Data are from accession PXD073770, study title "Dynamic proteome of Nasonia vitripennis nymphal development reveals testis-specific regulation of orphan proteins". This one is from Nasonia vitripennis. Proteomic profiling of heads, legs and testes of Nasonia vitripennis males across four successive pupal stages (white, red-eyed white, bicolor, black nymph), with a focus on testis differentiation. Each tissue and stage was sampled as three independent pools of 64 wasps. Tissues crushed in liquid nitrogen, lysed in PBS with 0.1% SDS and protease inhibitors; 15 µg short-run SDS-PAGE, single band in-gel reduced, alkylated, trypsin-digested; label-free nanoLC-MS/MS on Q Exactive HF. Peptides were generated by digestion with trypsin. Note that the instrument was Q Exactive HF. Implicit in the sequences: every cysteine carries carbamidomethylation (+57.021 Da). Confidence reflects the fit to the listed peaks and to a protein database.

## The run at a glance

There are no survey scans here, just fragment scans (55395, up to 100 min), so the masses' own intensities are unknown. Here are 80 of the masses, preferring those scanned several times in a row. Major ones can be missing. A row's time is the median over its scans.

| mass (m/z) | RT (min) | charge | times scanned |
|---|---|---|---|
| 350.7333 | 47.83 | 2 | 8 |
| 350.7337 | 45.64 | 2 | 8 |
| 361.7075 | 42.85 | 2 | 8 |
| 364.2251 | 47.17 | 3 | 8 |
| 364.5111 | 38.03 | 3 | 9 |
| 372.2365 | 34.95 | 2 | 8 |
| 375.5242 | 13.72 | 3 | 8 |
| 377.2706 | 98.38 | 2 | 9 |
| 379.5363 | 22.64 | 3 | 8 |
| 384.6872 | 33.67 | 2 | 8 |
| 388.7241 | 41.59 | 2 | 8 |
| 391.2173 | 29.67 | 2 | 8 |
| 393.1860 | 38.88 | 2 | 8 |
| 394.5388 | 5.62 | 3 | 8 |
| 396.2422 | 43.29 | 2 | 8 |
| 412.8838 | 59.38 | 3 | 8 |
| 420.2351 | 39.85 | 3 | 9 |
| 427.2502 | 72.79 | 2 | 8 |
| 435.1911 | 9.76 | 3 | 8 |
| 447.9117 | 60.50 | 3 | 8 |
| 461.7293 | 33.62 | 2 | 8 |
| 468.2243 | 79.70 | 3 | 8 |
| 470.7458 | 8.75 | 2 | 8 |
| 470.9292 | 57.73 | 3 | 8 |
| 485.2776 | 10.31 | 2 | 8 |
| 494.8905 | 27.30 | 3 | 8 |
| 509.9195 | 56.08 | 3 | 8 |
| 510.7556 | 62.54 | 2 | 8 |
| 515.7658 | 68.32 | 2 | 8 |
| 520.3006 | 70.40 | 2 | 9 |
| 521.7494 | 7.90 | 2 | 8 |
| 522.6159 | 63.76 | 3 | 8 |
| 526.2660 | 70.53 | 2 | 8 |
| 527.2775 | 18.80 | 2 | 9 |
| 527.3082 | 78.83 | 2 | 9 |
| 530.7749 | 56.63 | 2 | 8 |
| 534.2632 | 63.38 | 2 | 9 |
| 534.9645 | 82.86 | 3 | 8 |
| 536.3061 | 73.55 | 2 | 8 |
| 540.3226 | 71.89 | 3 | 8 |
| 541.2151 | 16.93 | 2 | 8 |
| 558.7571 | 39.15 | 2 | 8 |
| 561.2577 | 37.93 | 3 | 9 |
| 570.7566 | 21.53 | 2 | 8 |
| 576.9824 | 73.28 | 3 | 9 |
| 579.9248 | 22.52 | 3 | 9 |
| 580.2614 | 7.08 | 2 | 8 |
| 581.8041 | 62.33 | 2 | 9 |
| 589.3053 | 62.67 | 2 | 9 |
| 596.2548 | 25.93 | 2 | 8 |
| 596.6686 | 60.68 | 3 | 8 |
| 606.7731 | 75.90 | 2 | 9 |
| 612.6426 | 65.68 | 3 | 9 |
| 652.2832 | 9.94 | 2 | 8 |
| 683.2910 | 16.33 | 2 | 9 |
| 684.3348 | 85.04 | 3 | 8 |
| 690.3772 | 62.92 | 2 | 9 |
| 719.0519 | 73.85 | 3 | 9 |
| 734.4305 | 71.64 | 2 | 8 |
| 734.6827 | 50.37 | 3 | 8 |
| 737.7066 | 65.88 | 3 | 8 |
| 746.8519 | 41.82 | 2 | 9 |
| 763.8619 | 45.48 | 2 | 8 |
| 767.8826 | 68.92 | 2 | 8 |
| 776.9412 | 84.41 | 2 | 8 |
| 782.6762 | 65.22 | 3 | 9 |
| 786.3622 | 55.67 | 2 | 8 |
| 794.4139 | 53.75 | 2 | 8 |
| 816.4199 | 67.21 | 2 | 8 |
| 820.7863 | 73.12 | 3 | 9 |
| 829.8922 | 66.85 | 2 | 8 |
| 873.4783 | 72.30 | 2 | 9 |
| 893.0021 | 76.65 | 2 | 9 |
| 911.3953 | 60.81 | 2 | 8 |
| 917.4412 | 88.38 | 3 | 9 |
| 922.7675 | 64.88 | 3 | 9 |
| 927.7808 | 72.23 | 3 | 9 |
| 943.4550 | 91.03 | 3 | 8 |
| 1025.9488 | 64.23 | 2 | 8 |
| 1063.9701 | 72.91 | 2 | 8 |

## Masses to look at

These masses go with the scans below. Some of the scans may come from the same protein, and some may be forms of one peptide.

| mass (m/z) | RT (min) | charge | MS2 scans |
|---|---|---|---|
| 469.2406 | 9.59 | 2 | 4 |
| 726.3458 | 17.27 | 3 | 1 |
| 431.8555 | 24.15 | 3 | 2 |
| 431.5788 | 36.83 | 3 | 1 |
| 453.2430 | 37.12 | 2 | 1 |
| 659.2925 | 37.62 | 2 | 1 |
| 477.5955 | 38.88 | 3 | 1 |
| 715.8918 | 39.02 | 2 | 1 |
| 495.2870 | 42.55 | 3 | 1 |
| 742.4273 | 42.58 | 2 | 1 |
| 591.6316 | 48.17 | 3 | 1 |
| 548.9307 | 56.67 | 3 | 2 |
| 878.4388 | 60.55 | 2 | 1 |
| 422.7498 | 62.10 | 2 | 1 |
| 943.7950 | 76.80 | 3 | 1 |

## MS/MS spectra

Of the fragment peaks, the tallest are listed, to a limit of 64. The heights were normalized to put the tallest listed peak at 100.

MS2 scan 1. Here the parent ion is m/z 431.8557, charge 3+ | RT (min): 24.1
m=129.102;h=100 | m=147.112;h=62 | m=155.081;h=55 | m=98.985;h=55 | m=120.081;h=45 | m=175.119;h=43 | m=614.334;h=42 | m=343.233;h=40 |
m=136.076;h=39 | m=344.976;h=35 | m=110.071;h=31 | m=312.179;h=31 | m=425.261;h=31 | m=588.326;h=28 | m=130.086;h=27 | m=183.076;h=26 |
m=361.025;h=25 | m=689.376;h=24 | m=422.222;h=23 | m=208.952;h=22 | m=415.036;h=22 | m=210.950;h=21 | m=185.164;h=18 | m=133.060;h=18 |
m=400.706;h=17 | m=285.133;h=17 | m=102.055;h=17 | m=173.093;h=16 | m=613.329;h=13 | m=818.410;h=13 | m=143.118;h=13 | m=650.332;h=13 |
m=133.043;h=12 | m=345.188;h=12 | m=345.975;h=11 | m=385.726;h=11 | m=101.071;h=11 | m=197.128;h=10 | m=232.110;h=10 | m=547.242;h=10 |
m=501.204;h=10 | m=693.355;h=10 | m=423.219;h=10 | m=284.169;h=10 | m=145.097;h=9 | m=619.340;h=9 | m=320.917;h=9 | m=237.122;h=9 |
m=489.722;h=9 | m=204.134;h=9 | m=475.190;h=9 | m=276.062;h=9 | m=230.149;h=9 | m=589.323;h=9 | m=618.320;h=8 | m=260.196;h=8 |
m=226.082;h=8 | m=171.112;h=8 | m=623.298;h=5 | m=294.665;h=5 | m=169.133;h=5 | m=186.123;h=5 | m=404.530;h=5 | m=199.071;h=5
Interpretation: EADCETYLHR, almost certain
Source protein: RNA helicase (A0A7M7QBS9)
Peaks accounted for: 175.12 y1, 136.08 imm Y, 110.07 imm H, 312.18 y2, 425.26 y3, 588.33 y4, 183.08 b2-H2O, 689.38 y5, 400.71 y6-H2O++, 102.06 a1, 173.09 a2, 818.41 y6, 133.04 imm C(cam), 345.19 y5++, 547.24 y8++, 489.72 y7++, 294.67 y4++

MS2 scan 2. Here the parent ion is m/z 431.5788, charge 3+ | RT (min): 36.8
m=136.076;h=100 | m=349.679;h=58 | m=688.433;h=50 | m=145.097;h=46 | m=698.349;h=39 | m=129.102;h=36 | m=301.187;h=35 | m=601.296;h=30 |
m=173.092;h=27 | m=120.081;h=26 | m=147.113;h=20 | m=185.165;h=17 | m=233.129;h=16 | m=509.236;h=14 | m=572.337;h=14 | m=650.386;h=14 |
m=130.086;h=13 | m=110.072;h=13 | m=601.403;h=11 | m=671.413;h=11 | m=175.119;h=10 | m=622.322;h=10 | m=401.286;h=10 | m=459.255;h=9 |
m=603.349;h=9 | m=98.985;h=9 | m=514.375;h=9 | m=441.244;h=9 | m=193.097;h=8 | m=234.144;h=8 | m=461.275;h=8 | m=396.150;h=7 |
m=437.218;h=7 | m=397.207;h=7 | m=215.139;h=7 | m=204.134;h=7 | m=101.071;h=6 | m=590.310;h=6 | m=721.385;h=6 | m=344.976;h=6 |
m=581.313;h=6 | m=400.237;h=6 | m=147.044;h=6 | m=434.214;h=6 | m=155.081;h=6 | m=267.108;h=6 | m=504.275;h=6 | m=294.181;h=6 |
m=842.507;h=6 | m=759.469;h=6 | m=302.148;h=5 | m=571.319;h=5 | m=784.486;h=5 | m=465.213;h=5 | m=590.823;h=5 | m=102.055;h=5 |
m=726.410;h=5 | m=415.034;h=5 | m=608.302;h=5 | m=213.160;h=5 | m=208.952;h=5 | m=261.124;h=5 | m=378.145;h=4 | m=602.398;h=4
Interpretation: IEEHIVIGTPGK, highly likely or IEEHVLIGTPGK, less likely
Another sequence also explains some of the peaks.
Source protein: RNA helicase (A0A7M7QBS9)
Peaks accounted for, taking the likeliest candidate: 129.10 y1-H2O, 301.19 y3, 147.11 y1, 509.24 b4, 572.34 y6, 130.09 y1-NH3, 110.07 imm H, 671.41 y7, 622.32 b5, 459.26 y5, 441.24 y5-H2O, 461.28 y9++, 396.15 internal-EEH, 215.14 a2, 204.13 y2, 721.39 b6, 581.31 y11-H2O++, 784.49 y8, 102.06 imm E
Another precursor seems to contribute: TASSIILR, charge 2, m/z 430.76; its peaks: 173.09 b2, 175.12 y1, 401.29 y3, 601.40 y5, 688.43 y6, 759.47 y7

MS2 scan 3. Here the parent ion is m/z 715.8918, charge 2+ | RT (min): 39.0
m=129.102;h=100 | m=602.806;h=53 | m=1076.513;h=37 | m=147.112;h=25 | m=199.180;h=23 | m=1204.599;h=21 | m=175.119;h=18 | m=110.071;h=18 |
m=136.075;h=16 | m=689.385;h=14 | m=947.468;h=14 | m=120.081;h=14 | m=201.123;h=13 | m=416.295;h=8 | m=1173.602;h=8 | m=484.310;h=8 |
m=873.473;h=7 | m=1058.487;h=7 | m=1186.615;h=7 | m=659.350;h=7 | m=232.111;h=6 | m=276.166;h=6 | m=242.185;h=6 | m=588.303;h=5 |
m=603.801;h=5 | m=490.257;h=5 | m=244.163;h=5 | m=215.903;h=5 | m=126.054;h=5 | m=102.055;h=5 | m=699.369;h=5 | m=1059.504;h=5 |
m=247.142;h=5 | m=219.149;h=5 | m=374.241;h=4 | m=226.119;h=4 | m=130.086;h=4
Interpretation: LLKEEESLDNIK, almost certain
Source protein: RNA helicase (A0A7M7QBS9)
Peaks accounted for: 129.10 y1-H2O, 602.81 y10++, 1076.51 y9, 147.11 y1, 199.18 a2, 1204.60 y10, 689.39 y6, 947.47 y8, 201.12 internal-SL, 484.31 b4, 1058.49 y9-H2O, 659.35 y11++, 242.19 y2-H2O, 102.06 imm E, 374.24 y3, 130.09 y1-NH3

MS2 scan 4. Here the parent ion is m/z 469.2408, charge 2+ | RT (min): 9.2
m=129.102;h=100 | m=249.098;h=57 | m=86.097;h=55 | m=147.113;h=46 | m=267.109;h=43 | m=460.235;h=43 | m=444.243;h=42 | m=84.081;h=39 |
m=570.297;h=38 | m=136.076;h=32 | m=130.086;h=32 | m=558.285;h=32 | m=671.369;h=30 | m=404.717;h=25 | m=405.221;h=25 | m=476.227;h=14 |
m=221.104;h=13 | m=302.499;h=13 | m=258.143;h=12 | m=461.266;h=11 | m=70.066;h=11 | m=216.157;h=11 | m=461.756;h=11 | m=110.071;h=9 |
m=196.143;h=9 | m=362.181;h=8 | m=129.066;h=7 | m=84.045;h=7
Interpretation: EHINPAEK, almost certain
Source protein: RNA helicase (A0A7M7QBS9)
Peaks accounted for: 129.10 y1-H2O, 249.10 b2-H2O, 86.10 imm L/I, 147.11 y1, 267.11 b2, 460.24 precursor-H2O++, 444.24 y4, 84.08 imm K-NH3, 130.09 y1-NH3, 558.29 y5, 671.37 y6, 404.72 y7++, 405.22 y7++ 13C, 476.23 b4-H2O, 258.14 y2-H2O, 70.07 imm P, 110.07 imm H, 362.18 b3-H2O, 84.05 imm E-H2O

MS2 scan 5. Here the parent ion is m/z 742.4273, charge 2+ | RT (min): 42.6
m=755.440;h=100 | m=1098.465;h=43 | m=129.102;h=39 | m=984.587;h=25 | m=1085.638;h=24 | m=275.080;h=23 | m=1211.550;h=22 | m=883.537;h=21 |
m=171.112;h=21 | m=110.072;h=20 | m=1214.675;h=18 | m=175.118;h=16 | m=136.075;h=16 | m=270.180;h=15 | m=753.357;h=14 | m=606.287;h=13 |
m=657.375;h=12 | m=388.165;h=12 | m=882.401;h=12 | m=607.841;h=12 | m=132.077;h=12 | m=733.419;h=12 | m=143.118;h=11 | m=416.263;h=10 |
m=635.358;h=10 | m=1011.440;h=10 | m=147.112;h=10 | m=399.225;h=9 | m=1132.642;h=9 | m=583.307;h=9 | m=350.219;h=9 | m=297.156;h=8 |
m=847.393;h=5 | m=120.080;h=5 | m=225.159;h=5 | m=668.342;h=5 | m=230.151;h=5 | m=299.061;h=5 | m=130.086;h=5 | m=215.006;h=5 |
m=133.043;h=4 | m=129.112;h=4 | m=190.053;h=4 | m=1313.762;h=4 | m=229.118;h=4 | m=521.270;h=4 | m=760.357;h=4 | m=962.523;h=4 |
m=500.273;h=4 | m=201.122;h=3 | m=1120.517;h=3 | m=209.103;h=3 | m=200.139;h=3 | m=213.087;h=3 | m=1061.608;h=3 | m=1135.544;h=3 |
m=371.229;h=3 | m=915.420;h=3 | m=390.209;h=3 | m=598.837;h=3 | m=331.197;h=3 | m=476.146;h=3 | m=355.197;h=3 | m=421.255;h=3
Interpretation: GLVETTKPLEIQR, almost certain
Source protein: RNA helicase (A0A7M7QBS9)
Peaks accounted for: 755.44 y6, 984.59 y8, 1085.64 y9, 883.54 y7, 171.11 b2, 1214.68 y10, 175.12 y1, 270.18 b3, 657.38 y11++, 607.84 y10++, 733.42 precursor-H2O++, 143.12 a2, 416.26 y3, 399.23 b4, 583.31 b6-H2O, 230.15 internal-TK, 129.11 imm R, 1313.76 y11, 229.12 internal-VE, 500.27 b5, 201.12 internal-VE-CO, 371.23 a4, 598.84 y10-H2O++, 331.20 internal-TTK
Another precursor seems to contribute: NCLSEEFSEQSR, charge 2, m/z 743.32; its peaks: 275.08 b2, 388.17 b3, 390.21 y3, 606.29 y5, 753.36 y6, 882.40 y7, 1011.44 y8, 1098.47 y9, 1211.55 y10

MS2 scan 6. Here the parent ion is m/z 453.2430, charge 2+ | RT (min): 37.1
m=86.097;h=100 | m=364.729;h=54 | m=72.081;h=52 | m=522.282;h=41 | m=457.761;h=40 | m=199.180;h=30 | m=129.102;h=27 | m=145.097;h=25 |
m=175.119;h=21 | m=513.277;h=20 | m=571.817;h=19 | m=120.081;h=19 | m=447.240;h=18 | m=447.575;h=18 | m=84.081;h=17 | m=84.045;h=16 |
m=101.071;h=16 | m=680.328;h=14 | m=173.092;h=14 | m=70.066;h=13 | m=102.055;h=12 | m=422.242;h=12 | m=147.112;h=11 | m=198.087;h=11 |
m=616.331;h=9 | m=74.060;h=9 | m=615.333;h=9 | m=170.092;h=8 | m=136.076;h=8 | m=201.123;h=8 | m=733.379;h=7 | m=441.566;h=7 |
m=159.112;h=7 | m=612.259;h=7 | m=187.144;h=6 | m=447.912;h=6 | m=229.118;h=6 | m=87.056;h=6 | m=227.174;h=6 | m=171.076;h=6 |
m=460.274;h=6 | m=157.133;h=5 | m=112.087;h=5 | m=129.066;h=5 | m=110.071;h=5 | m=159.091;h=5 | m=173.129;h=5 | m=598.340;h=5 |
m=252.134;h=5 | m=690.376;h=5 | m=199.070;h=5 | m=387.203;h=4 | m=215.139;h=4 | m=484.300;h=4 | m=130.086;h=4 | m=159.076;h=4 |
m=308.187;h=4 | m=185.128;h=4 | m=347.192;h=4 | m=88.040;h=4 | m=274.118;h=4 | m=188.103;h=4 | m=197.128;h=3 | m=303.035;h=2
Interpretation: TASWLAEK, highly likely
Source protein: RNA helicase (A0A7M7QBS9)
Peaks accounted for: 86.10 imm L/I, 129.10 y1-H2O, 145.10 a2, 84.08 imm K-NH3, 84.05 imm E-H2O, 173.09 b2, 102.06 imm E, 147.11 y1, 74.06 a1, 733.38 y6, 460.27 y4, 159.09 imm W, 387.20 internal-SWL, 130.09 y1-NH3, 347.19 y3

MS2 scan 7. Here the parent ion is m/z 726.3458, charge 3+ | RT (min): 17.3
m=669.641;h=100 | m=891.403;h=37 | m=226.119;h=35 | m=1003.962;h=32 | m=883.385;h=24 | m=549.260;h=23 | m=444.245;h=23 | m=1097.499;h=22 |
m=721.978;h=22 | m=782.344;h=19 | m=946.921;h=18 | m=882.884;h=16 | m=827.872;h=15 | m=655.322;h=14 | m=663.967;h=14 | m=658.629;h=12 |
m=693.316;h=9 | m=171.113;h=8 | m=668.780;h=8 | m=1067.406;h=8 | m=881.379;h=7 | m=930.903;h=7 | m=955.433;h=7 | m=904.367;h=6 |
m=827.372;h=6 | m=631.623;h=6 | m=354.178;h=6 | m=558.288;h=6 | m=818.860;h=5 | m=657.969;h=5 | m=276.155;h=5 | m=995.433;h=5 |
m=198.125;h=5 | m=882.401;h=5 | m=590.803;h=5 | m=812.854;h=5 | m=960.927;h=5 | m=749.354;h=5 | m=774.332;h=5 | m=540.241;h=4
Interpretation: VAPQQNDDESREHINPAEK, almost certain
Source protein: RNA helicase (A0A7M7QBS9)
Peaks accounted for: 669.64 y17+++, 891.40 y15++, 1003.96 y17++, 883.39 y15-NH3++ 13C, 444.25 y4, 946.92 y16-NH3++, 882.88 y15-NH3++, 655.32 y11++, 171.11 b2, 955.43 y16++, 827.37 y14++, 354.18 internal-PQQ, 558.29 y5, 818.86 y14-NH3++, 276.16 y2, 995.43 y17-NH3++, 882.40 y15-H2O++, 590.80 y10++

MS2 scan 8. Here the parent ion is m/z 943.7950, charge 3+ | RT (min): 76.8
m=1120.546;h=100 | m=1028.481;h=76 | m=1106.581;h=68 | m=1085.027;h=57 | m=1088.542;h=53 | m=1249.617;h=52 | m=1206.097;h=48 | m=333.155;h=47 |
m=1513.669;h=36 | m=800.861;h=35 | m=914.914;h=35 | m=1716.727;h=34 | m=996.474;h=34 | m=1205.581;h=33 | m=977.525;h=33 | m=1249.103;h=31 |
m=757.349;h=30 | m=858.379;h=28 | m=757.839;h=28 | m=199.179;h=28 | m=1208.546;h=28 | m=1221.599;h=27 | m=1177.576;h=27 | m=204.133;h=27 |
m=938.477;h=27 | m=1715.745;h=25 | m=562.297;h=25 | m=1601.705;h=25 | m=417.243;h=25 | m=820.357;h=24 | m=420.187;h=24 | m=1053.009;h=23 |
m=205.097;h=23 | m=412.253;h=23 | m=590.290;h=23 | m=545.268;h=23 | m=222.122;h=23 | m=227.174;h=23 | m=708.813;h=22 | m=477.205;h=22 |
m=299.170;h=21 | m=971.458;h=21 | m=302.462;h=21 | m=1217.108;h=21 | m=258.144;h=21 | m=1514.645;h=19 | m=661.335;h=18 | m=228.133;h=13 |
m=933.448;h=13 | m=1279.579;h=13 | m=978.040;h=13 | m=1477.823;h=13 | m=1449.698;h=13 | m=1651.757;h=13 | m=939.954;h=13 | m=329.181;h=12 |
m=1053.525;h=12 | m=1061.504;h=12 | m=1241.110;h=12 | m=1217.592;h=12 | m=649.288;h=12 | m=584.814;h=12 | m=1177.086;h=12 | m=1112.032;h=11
Interpretation: FGQSGIAINLIDSPHAM[Oxidation]QLCQDIER, almost certain
Source protein: RNA helicase (A0A7M7QBS9)
Peaks accounted for: 1120.55 y19++, 1028.48 y17++, 1085.03 y18++, 1088.54 y19-CH4SO++, 333.16 b3, 1513.67 y12, 800.86 y13++, 914.91 y15++, 1205.58 y21++, 1249.10 y22++, 757.35 y12++, 858.38 y14++, 199.18 internal-LI-CO, 1208.55 y9, 1715.75 y14, 562.30 a6, 417.24 y3, 820.36 y6, 420.19 b4, 205.10 b2, 412.25 internal-IAIN, 590.29 b6, 227.17 internal-LI, 708.81 y11++, 477.21 b5, 299.17 internal-AIN, 971.46 y16++, 1217.11 y22-CH4SO++, 258.14 internal-SGI, 661.34 b7, 228.13 internal-IN, 933.45 y7, 1279.58 y10, 1651.76 y14-CH4SO, 939.95 b18-H2O++, 329.18 internal-SGIA, 1061.50 y8, 1177.09 y20++, 1112.03 y19-NH3++

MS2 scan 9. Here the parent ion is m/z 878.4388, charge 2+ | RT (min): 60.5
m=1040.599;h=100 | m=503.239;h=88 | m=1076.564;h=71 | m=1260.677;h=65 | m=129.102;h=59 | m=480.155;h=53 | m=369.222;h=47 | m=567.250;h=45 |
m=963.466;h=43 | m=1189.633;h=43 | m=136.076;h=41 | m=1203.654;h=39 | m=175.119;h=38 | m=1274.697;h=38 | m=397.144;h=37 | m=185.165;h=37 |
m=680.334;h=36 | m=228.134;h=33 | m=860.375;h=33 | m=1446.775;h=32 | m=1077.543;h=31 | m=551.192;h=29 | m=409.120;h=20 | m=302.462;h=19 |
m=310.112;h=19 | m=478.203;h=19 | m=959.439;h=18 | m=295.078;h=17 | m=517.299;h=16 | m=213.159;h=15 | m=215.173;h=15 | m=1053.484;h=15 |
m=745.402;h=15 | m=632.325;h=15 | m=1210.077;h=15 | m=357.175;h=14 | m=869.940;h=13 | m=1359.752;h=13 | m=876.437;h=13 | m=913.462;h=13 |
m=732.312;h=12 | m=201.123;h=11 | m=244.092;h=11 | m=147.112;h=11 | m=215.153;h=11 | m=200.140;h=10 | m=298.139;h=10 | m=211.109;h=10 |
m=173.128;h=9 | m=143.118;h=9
Interpretation: DGHSVAILSGDLTVSER, highly likely
Source protein: RNA helicase (A0A7M7QBS9)
Peaks accounted for: 1076.56 y10, 1260.68 y12, 567.25 b6, 963.47 y9, 1189.63 y11, 175.12 y1, 397.14 b4, 680.33 b7, 1446.78 y14, 310.11 b3, 478.20 b5-H2O, 869.94 precursor-NH3++, 1359.75 y13, 876.44 y8

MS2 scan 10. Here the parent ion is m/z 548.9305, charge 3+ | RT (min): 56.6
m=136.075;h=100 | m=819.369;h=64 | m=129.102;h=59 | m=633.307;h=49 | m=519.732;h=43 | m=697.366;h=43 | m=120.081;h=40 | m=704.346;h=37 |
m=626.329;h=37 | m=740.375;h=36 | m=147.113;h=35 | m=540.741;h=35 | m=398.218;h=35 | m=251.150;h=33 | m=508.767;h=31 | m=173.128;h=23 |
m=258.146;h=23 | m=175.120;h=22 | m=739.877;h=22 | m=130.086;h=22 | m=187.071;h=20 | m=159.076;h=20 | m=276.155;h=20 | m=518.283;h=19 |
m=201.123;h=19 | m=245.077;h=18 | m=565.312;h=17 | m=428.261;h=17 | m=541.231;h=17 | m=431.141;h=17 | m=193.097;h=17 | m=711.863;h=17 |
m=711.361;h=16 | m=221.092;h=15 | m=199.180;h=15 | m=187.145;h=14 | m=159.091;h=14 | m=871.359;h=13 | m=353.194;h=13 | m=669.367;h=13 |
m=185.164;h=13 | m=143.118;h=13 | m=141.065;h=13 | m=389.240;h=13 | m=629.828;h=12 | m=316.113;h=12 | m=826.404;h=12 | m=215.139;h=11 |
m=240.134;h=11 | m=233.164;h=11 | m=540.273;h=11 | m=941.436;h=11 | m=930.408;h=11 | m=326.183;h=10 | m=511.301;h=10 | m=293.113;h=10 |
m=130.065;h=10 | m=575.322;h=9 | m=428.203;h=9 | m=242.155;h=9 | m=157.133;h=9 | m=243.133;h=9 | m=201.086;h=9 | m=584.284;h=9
Interpretation: IHFLDAEDADEIEK, almost certain
Source protein: RNA helicase (A0A7M7QBS9)
Peaks accounted for: 819.37 y7, 129.10 y1-H2O, 633.31 y5, 697.37 b6, 120.08 imm F, 704.35 y6, 626.33 b5, 147.11 y1, 398.22 b3, 251.15 b2, 258.15 y2-H2O, 130.09 y1-NH3, 276.16 y2, 518.28 y4, 431.14 internal-DAED, 669.37 a6, 389.24 y3, 316.11 internal-DAE, 826.40 b7, 941.44 b8, 930.41 y8-H2O, 511.30 b4

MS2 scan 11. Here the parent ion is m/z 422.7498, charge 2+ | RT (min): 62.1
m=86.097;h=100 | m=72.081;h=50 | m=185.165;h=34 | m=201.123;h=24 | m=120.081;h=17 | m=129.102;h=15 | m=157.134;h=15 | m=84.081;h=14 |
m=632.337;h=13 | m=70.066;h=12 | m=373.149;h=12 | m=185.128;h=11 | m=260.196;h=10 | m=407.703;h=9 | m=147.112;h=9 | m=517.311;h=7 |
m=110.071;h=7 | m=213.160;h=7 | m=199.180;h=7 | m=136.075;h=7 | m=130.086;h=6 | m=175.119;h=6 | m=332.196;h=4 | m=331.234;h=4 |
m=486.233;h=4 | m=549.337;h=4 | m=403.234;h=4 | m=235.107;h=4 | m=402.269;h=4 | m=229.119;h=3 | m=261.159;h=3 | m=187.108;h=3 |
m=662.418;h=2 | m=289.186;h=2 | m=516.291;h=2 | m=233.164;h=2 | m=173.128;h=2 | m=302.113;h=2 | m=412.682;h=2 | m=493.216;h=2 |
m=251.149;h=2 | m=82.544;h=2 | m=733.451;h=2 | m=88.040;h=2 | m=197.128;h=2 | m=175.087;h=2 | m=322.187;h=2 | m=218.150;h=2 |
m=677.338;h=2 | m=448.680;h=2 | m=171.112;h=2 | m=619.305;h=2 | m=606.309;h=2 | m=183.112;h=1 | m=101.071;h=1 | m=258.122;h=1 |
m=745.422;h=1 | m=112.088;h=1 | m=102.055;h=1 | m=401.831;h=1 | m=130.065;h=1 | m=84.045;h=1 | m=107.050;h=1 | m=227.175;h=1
Interpretation: VLDWALK, almost certain
Source protein: RNA helicase (A0A7M7QBS9)
Peaks accounted for: 86.10 imm L/I, 72.08 imm V, 185.17 a2, 201.12 internal-LD-CO, 129.10 y1-H2O, 157.13 internal-AL-CO, 84.08 imm K-NH3, 632.34 y5, 373.15 internal-DWA, 185.13 internal-AL, 260.20 y2, 147.11 y1, 517.31 y4, 213.16 b2, 130.09 y1-NH3, 331.23 y3, 486.23 internal-LDWA, 229.12 internal-LD, 302.11 internal-DW, 88.04 imm D, 258.12 internal-WA, 745.42 y6

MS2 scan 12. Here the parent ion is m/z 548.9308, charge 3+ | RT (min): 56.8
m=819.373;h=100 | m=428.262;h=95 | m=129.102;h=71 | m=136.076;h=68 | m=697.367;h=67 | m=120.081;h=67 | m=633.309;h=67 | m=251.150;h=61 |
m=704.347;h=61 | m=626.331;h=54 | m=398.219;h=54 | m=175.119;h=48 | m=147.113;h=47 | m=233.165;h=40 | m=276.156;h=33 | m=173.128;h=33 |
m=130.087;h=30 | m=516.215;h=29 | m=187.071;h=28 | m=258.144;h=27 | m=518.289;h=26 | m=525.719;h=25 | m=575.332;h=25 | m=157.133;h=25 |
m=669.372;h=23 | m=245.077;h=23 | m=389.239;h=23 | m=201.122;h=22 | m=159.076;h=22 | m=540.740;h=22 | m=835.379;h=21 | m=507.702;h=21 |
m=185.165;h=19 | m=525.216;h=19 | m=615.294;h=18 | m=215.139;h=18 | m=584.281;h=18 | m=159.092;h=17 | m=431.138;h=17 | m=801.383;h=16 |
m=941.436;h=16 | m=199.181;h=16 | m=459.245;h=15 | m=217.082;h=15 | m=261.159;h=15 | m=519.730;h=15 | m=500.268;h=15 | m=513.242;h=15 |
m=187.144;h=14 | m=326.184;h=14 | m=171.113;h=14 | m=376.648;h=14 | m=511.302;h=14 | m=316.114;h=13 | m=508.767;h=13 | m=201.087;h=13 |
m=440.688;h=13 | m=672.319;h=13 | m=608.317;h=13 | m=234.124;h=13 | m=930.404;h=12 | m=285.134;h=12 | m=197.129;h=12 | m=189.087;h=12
Same precursor as scan 10 and at about the same time. Recurring here: that scan's b6, b8, y1, y2, y3, y5, y6 and y7.
Interpretation: IHFLDAEDADEIEK, almost certain
Source protein: RNA helicase (A0A7M7QBS9)
Peaks accounted for: 819.37 y7, 129.10 y1-H2O, 697.37 b6, 120.08 imm F, 633.31 y5, 251.15 b2, 704.35 y6, 626.33 b5, 398.22 b3, 147.11 y1, 233.17 internal-FL-CO, 276.16 y2, 130.09 y1-NH3, 187.07 internal-DA, 258.14 y2-H2O, 669.37 a6, 245.08 internal-ED, 389.24 y3, 159.08 internal-DA-CO, 615.29 y5-H2O, 431.14 internal-DAED, 941.44 b8, 217.08 internal-ED-CO, 261.16 internal-FL, 500.27 y4-H2O, 513.24 internal-HFLD, 511.30 b4, 316.11 internal-DAE, 201.09 internal-AE, 608.32 b5-H2O, 930.40 y8-H2O, 285.13 internal-HF

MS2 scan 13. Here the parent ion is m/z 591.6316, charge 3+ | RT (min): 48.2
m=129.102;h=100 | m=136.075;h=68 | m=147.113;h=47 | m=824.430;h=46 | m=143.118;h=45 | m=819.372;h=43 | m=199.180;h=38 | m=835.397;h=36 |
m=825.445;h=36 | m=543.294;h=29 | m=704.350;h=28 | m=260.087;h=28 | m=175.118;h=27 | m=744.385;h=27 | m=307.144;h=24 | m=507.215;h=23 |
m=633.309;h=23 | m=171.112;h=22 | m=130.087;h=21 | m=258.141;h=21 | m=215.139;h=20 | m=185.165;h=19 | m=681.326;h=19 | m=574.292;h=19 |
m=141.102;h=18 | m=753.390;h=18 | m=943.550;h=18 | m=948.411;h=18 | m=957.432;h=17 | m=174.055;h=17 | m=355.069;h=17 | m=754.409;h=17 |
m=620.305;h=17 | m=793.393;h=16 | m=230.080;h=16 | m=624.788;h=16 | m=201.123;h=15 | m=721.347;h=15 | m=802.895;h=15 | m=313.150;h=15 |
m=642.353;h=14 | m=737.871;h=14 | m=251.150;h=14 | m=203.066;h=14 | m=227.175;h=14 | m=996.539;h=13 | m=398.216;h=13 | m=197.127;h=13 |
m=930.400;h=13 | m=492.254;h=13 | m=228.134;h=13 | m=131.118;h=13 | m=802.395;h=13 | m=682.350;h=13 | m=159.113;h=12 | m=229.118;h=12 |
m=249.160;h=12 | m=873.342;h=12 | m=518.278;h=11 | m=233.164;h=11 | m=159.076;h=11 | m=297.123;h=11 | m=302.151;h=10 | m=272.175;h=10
Relative to scan 12, the neutral mass is about 128.10 Da heavier. The peaks in common include scan 12's y1, y5, y6 and y7.
Interpretation: KIHFLDAEDADEIEK, highly likely
Source protein: RNA helicase (A0A7M7QBS9)
Peaks accounted for: 129.10 y1-H2O, 147.11 y1, 819.37 y7, 825.45 b7, 704.35 y6, 633.31 y5, 130.09 y1-NH3, 258.14 y2-H2O, 948.41 y8, 930.40 y8-H2O, 518.28 y4

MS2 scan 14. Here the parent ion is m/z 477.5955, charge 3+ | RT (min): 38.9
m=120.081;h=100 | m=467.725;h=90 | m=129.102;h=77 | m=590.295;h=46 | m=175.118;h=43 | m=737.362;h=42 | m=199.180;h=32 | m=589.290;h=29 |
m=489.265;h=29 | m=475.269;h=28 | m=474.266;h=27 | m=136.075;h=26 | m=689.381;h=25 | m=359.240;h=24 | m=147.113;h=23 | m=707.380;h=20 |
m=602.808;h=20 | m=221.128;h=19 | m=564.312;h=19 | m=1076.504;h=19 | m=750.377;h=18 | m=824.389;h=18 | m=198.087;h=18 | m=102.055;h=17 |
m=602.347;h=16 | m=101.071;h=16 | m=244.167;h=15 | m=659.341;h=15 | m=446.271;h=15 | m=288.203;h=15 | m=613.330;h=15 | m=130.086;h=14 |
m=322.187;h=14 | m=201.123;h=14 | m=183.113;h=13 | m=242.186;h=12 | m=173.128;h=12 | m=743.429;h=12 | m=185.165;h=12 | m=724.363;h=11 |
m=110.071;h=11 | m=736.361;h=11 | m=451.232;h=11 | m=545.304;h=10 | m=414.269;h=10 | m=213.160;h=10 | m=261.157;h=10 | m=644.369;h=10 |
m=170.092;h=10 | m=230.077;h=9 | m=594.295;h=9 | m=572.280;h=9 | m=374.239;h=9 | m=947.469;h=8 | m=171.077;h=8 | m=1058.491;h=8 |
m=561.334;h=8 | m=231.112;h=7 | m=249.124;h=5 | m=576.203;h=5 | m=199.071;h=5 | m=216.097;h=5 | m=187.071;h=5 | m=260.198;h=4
The same neutral mass as scan 3, in a different charge state and at about the same time. Shared peaks include scan 3's y1, y3, y6, y8, y9, y10++ and y11++.
Interpretation: LLKEEESLDNIK, almost certain
Source protein: RNA helicase (A0A7M7QBS9)
Peaks accounted for: 129.10 y1-H2O, 199.18 a2, 489.27 y4, 689.38 y6, 147.11 y1, 602.81 y10++, 1076.50 y9, 102.06 imm E, 602.35 y5, 659.34 y11++, 130.09 y1-NH3, 242.19 y2-H2O, 594.30 y10-NH3++, 374.24 y3, 947.47 y8, 1058.49 y9-H2O, 260.20 y2

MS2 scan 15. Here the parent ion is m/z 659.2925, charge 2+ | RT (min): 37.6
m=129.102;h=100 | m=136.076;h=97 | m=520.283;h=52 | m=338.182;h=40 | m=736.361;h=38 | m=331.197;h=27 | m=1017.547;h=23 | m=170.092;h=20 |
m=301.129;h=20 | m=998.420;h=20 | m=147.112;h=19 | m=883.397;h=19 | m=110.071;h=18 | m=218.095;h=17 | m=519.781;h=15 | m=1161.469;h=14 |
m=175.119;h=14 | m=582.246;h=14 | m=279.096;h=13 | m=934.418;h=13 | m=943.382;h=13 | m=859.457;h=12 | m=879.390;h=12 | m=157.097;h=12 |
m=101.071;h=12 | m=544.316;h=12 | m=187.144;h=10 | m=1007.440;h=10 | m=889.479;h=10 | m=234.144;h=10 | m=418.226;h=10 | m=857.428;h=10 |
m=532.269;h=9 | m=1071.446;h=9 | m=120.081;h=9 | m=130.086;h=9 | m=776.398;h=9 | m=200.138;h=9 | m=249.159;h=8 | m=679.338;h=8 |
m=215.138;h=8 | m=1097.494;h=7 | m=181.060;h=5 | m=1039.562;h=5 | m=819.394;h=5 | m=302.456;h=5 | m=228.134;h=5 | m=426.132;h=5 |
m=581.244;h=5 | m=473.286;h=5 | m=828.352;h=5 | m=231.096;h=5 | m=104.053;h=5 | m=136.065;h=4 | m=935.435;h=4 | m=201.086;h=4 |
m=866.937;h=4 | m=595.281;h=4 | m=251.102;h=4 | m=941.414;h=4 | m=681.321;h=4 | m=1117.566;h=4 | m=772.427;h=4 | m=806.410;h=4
Interpretation: GVYDM[Oxidation]GFNSPSK, almost certain
Source protein: RNA helicase (A0A7M7QBS9)
Peaks accounted for: 129.10 a2, 136.08 imm Y, 736.36 y7, 331.20 y3, 998.42 y9, 147.11 y1, 883.40 y8, 1161.47 y10, 279.10 internal-YD, 934.42 y9-CH4SO, 157.10 b2, 234.14 y2, 418.23 y4, 532.27 y5, 120.08 imm F, 130.09 y1-NH3, 679.34 y6, 819.39 y8-CH4SO, 426.13 internal-YDM[Oxidation], 581.24 y10++, 104.05 imm M, 251.10 internal-YD-CO
Another precursor seems to contribute: NMQDM[Oxidation]VEDYR, charge 2, m/z 658.77; its peaks: 175.12 y1, 338.18 y2, 582.25 y4, 681.32 y5, 828.35 y6, 943.38 y7

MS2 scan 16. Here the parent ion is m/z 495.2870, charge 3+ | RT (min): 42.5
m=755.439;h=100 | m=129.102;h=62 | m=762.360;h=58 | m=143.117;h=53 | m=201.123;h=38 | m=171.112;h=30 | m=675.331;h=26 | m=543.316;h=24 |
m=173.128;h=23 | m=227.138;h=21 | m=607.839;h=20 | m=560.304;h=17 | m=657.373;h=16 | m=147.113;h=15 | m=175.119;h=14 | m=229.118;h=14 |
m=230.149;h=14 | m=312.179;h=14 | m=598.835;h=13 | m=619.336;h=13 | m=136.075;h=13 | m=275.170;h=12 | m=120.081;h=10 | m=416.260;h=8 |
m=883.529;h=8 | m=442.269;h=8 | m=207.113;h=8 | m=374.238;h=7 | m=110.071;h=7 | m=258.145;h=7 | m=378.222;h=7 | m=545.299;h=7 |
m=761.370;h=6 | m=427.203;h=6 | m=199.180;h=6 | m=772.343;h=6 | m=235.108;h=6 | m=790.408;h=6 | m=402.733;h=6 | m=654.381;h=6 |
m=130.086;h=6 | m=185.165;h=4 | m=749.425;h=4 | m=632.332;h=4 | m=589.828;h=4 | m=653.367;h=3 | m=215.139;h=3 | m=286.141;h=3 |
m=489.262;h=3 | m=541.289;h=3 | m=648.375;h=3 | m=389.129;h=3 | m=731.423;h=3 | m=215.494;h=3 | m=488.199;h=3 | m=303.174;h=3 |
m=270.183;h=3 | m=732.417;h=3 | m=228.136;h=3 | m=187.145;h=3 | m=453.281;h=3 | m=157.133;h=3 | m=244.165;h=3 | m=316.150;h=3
Same neutral mass as scan 5, in a different charge state and at about the same time. The peaks in common include scan 5's b2, b3, y1, y3, y6, y7, y10++ and y11++.
Interpretation: GLVETTKPLEIQR, almost certain
Source protein: RNA helicase (A0A7M7QBS9)
Peaks accounted for: 755.44 y6, 143.12 a2, 171.11 b2, 543.32 y9++, 607.84 y10++, 657.37 y11++, 175.12 y1, 598.84 y10-H2O++, 416.26 y3, 883.53 y7, 442.27 y7++, 378.22 y6++, 545.30 y4, 648.38 y11-H2O++, 303.17 y2, 270.18 b3

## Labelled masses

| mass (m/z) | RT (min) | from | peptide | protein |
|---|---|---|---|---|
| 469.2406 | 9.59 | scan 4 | EHINPAEK | RNA helicase (A0A7M7QBS9) |
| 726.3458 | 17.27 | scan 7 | VAPQQNDDESREHINPAEK | RNA helicase (A0A7M7QBS9) |
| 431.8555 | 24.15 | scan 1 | EADCETYLHR | RNA helicase (A0A7M7QBS9) |
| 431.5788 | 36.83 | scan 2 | IEEHIVIGTPGK | RNA helicase (A0A7M7QBS9) |
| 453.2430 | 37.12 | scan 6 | TASWLAEK | RNA helicase (A0A7M7QBS9) |
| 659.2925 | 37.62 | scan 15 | GVYDM[Oxidation]GFNSPSK | RNA helicase (A0A7M7QBS9) |
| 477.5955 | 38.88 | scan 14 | LLKEEESLDNIK | RNA helicase (A0A7M7QBS9) |
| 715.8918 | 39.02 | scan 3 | LLKEEESLDNIK | RNA helicase (A0A7M7QBS9) |
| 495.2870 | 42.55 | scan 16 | GLVETTKPLEIQR | RNA helicase (A0A7M7QBS9) |
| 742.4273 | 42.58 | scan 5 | GLVETTKPLEIQR | RNA helicase (A0A7M7QBS9) |
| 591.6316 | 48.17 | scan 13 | KIHFLDAEDADEIEK | RNA helicase (A0A7M7QBS9) |
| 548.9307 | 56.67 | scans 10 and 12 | IHFLDAEDADEIEK | RNA helicase (A0A7M7QBS9) |
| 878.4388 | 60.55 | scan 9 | DGHSVAILSGDLTVSER | RNA helicase (A0A7M7QBS9) |
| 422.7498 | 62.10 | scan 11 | VLDWALK | RNA helicase (A0A7M7QBS9) |
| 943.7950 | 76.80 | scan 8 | FGQSGIAINLIDSPHAM[Oxidation]QLCQDIER | RNA helicase (A0A7M7QBS9) |

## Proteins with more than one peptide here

- Scans 1, 2, 3, 4, 5, 6, 7, 8, 9, 10, 11, 12, 13, 14, 15 and 16: 13 peptides of RNA helicase (A0A7M7QBS9). These scans cover residues 38-56, 66-78, 103-114, 206-224, 294-305, 342-349, 353-369, 414-423, 430-454 and 459-473 of its 476 residues.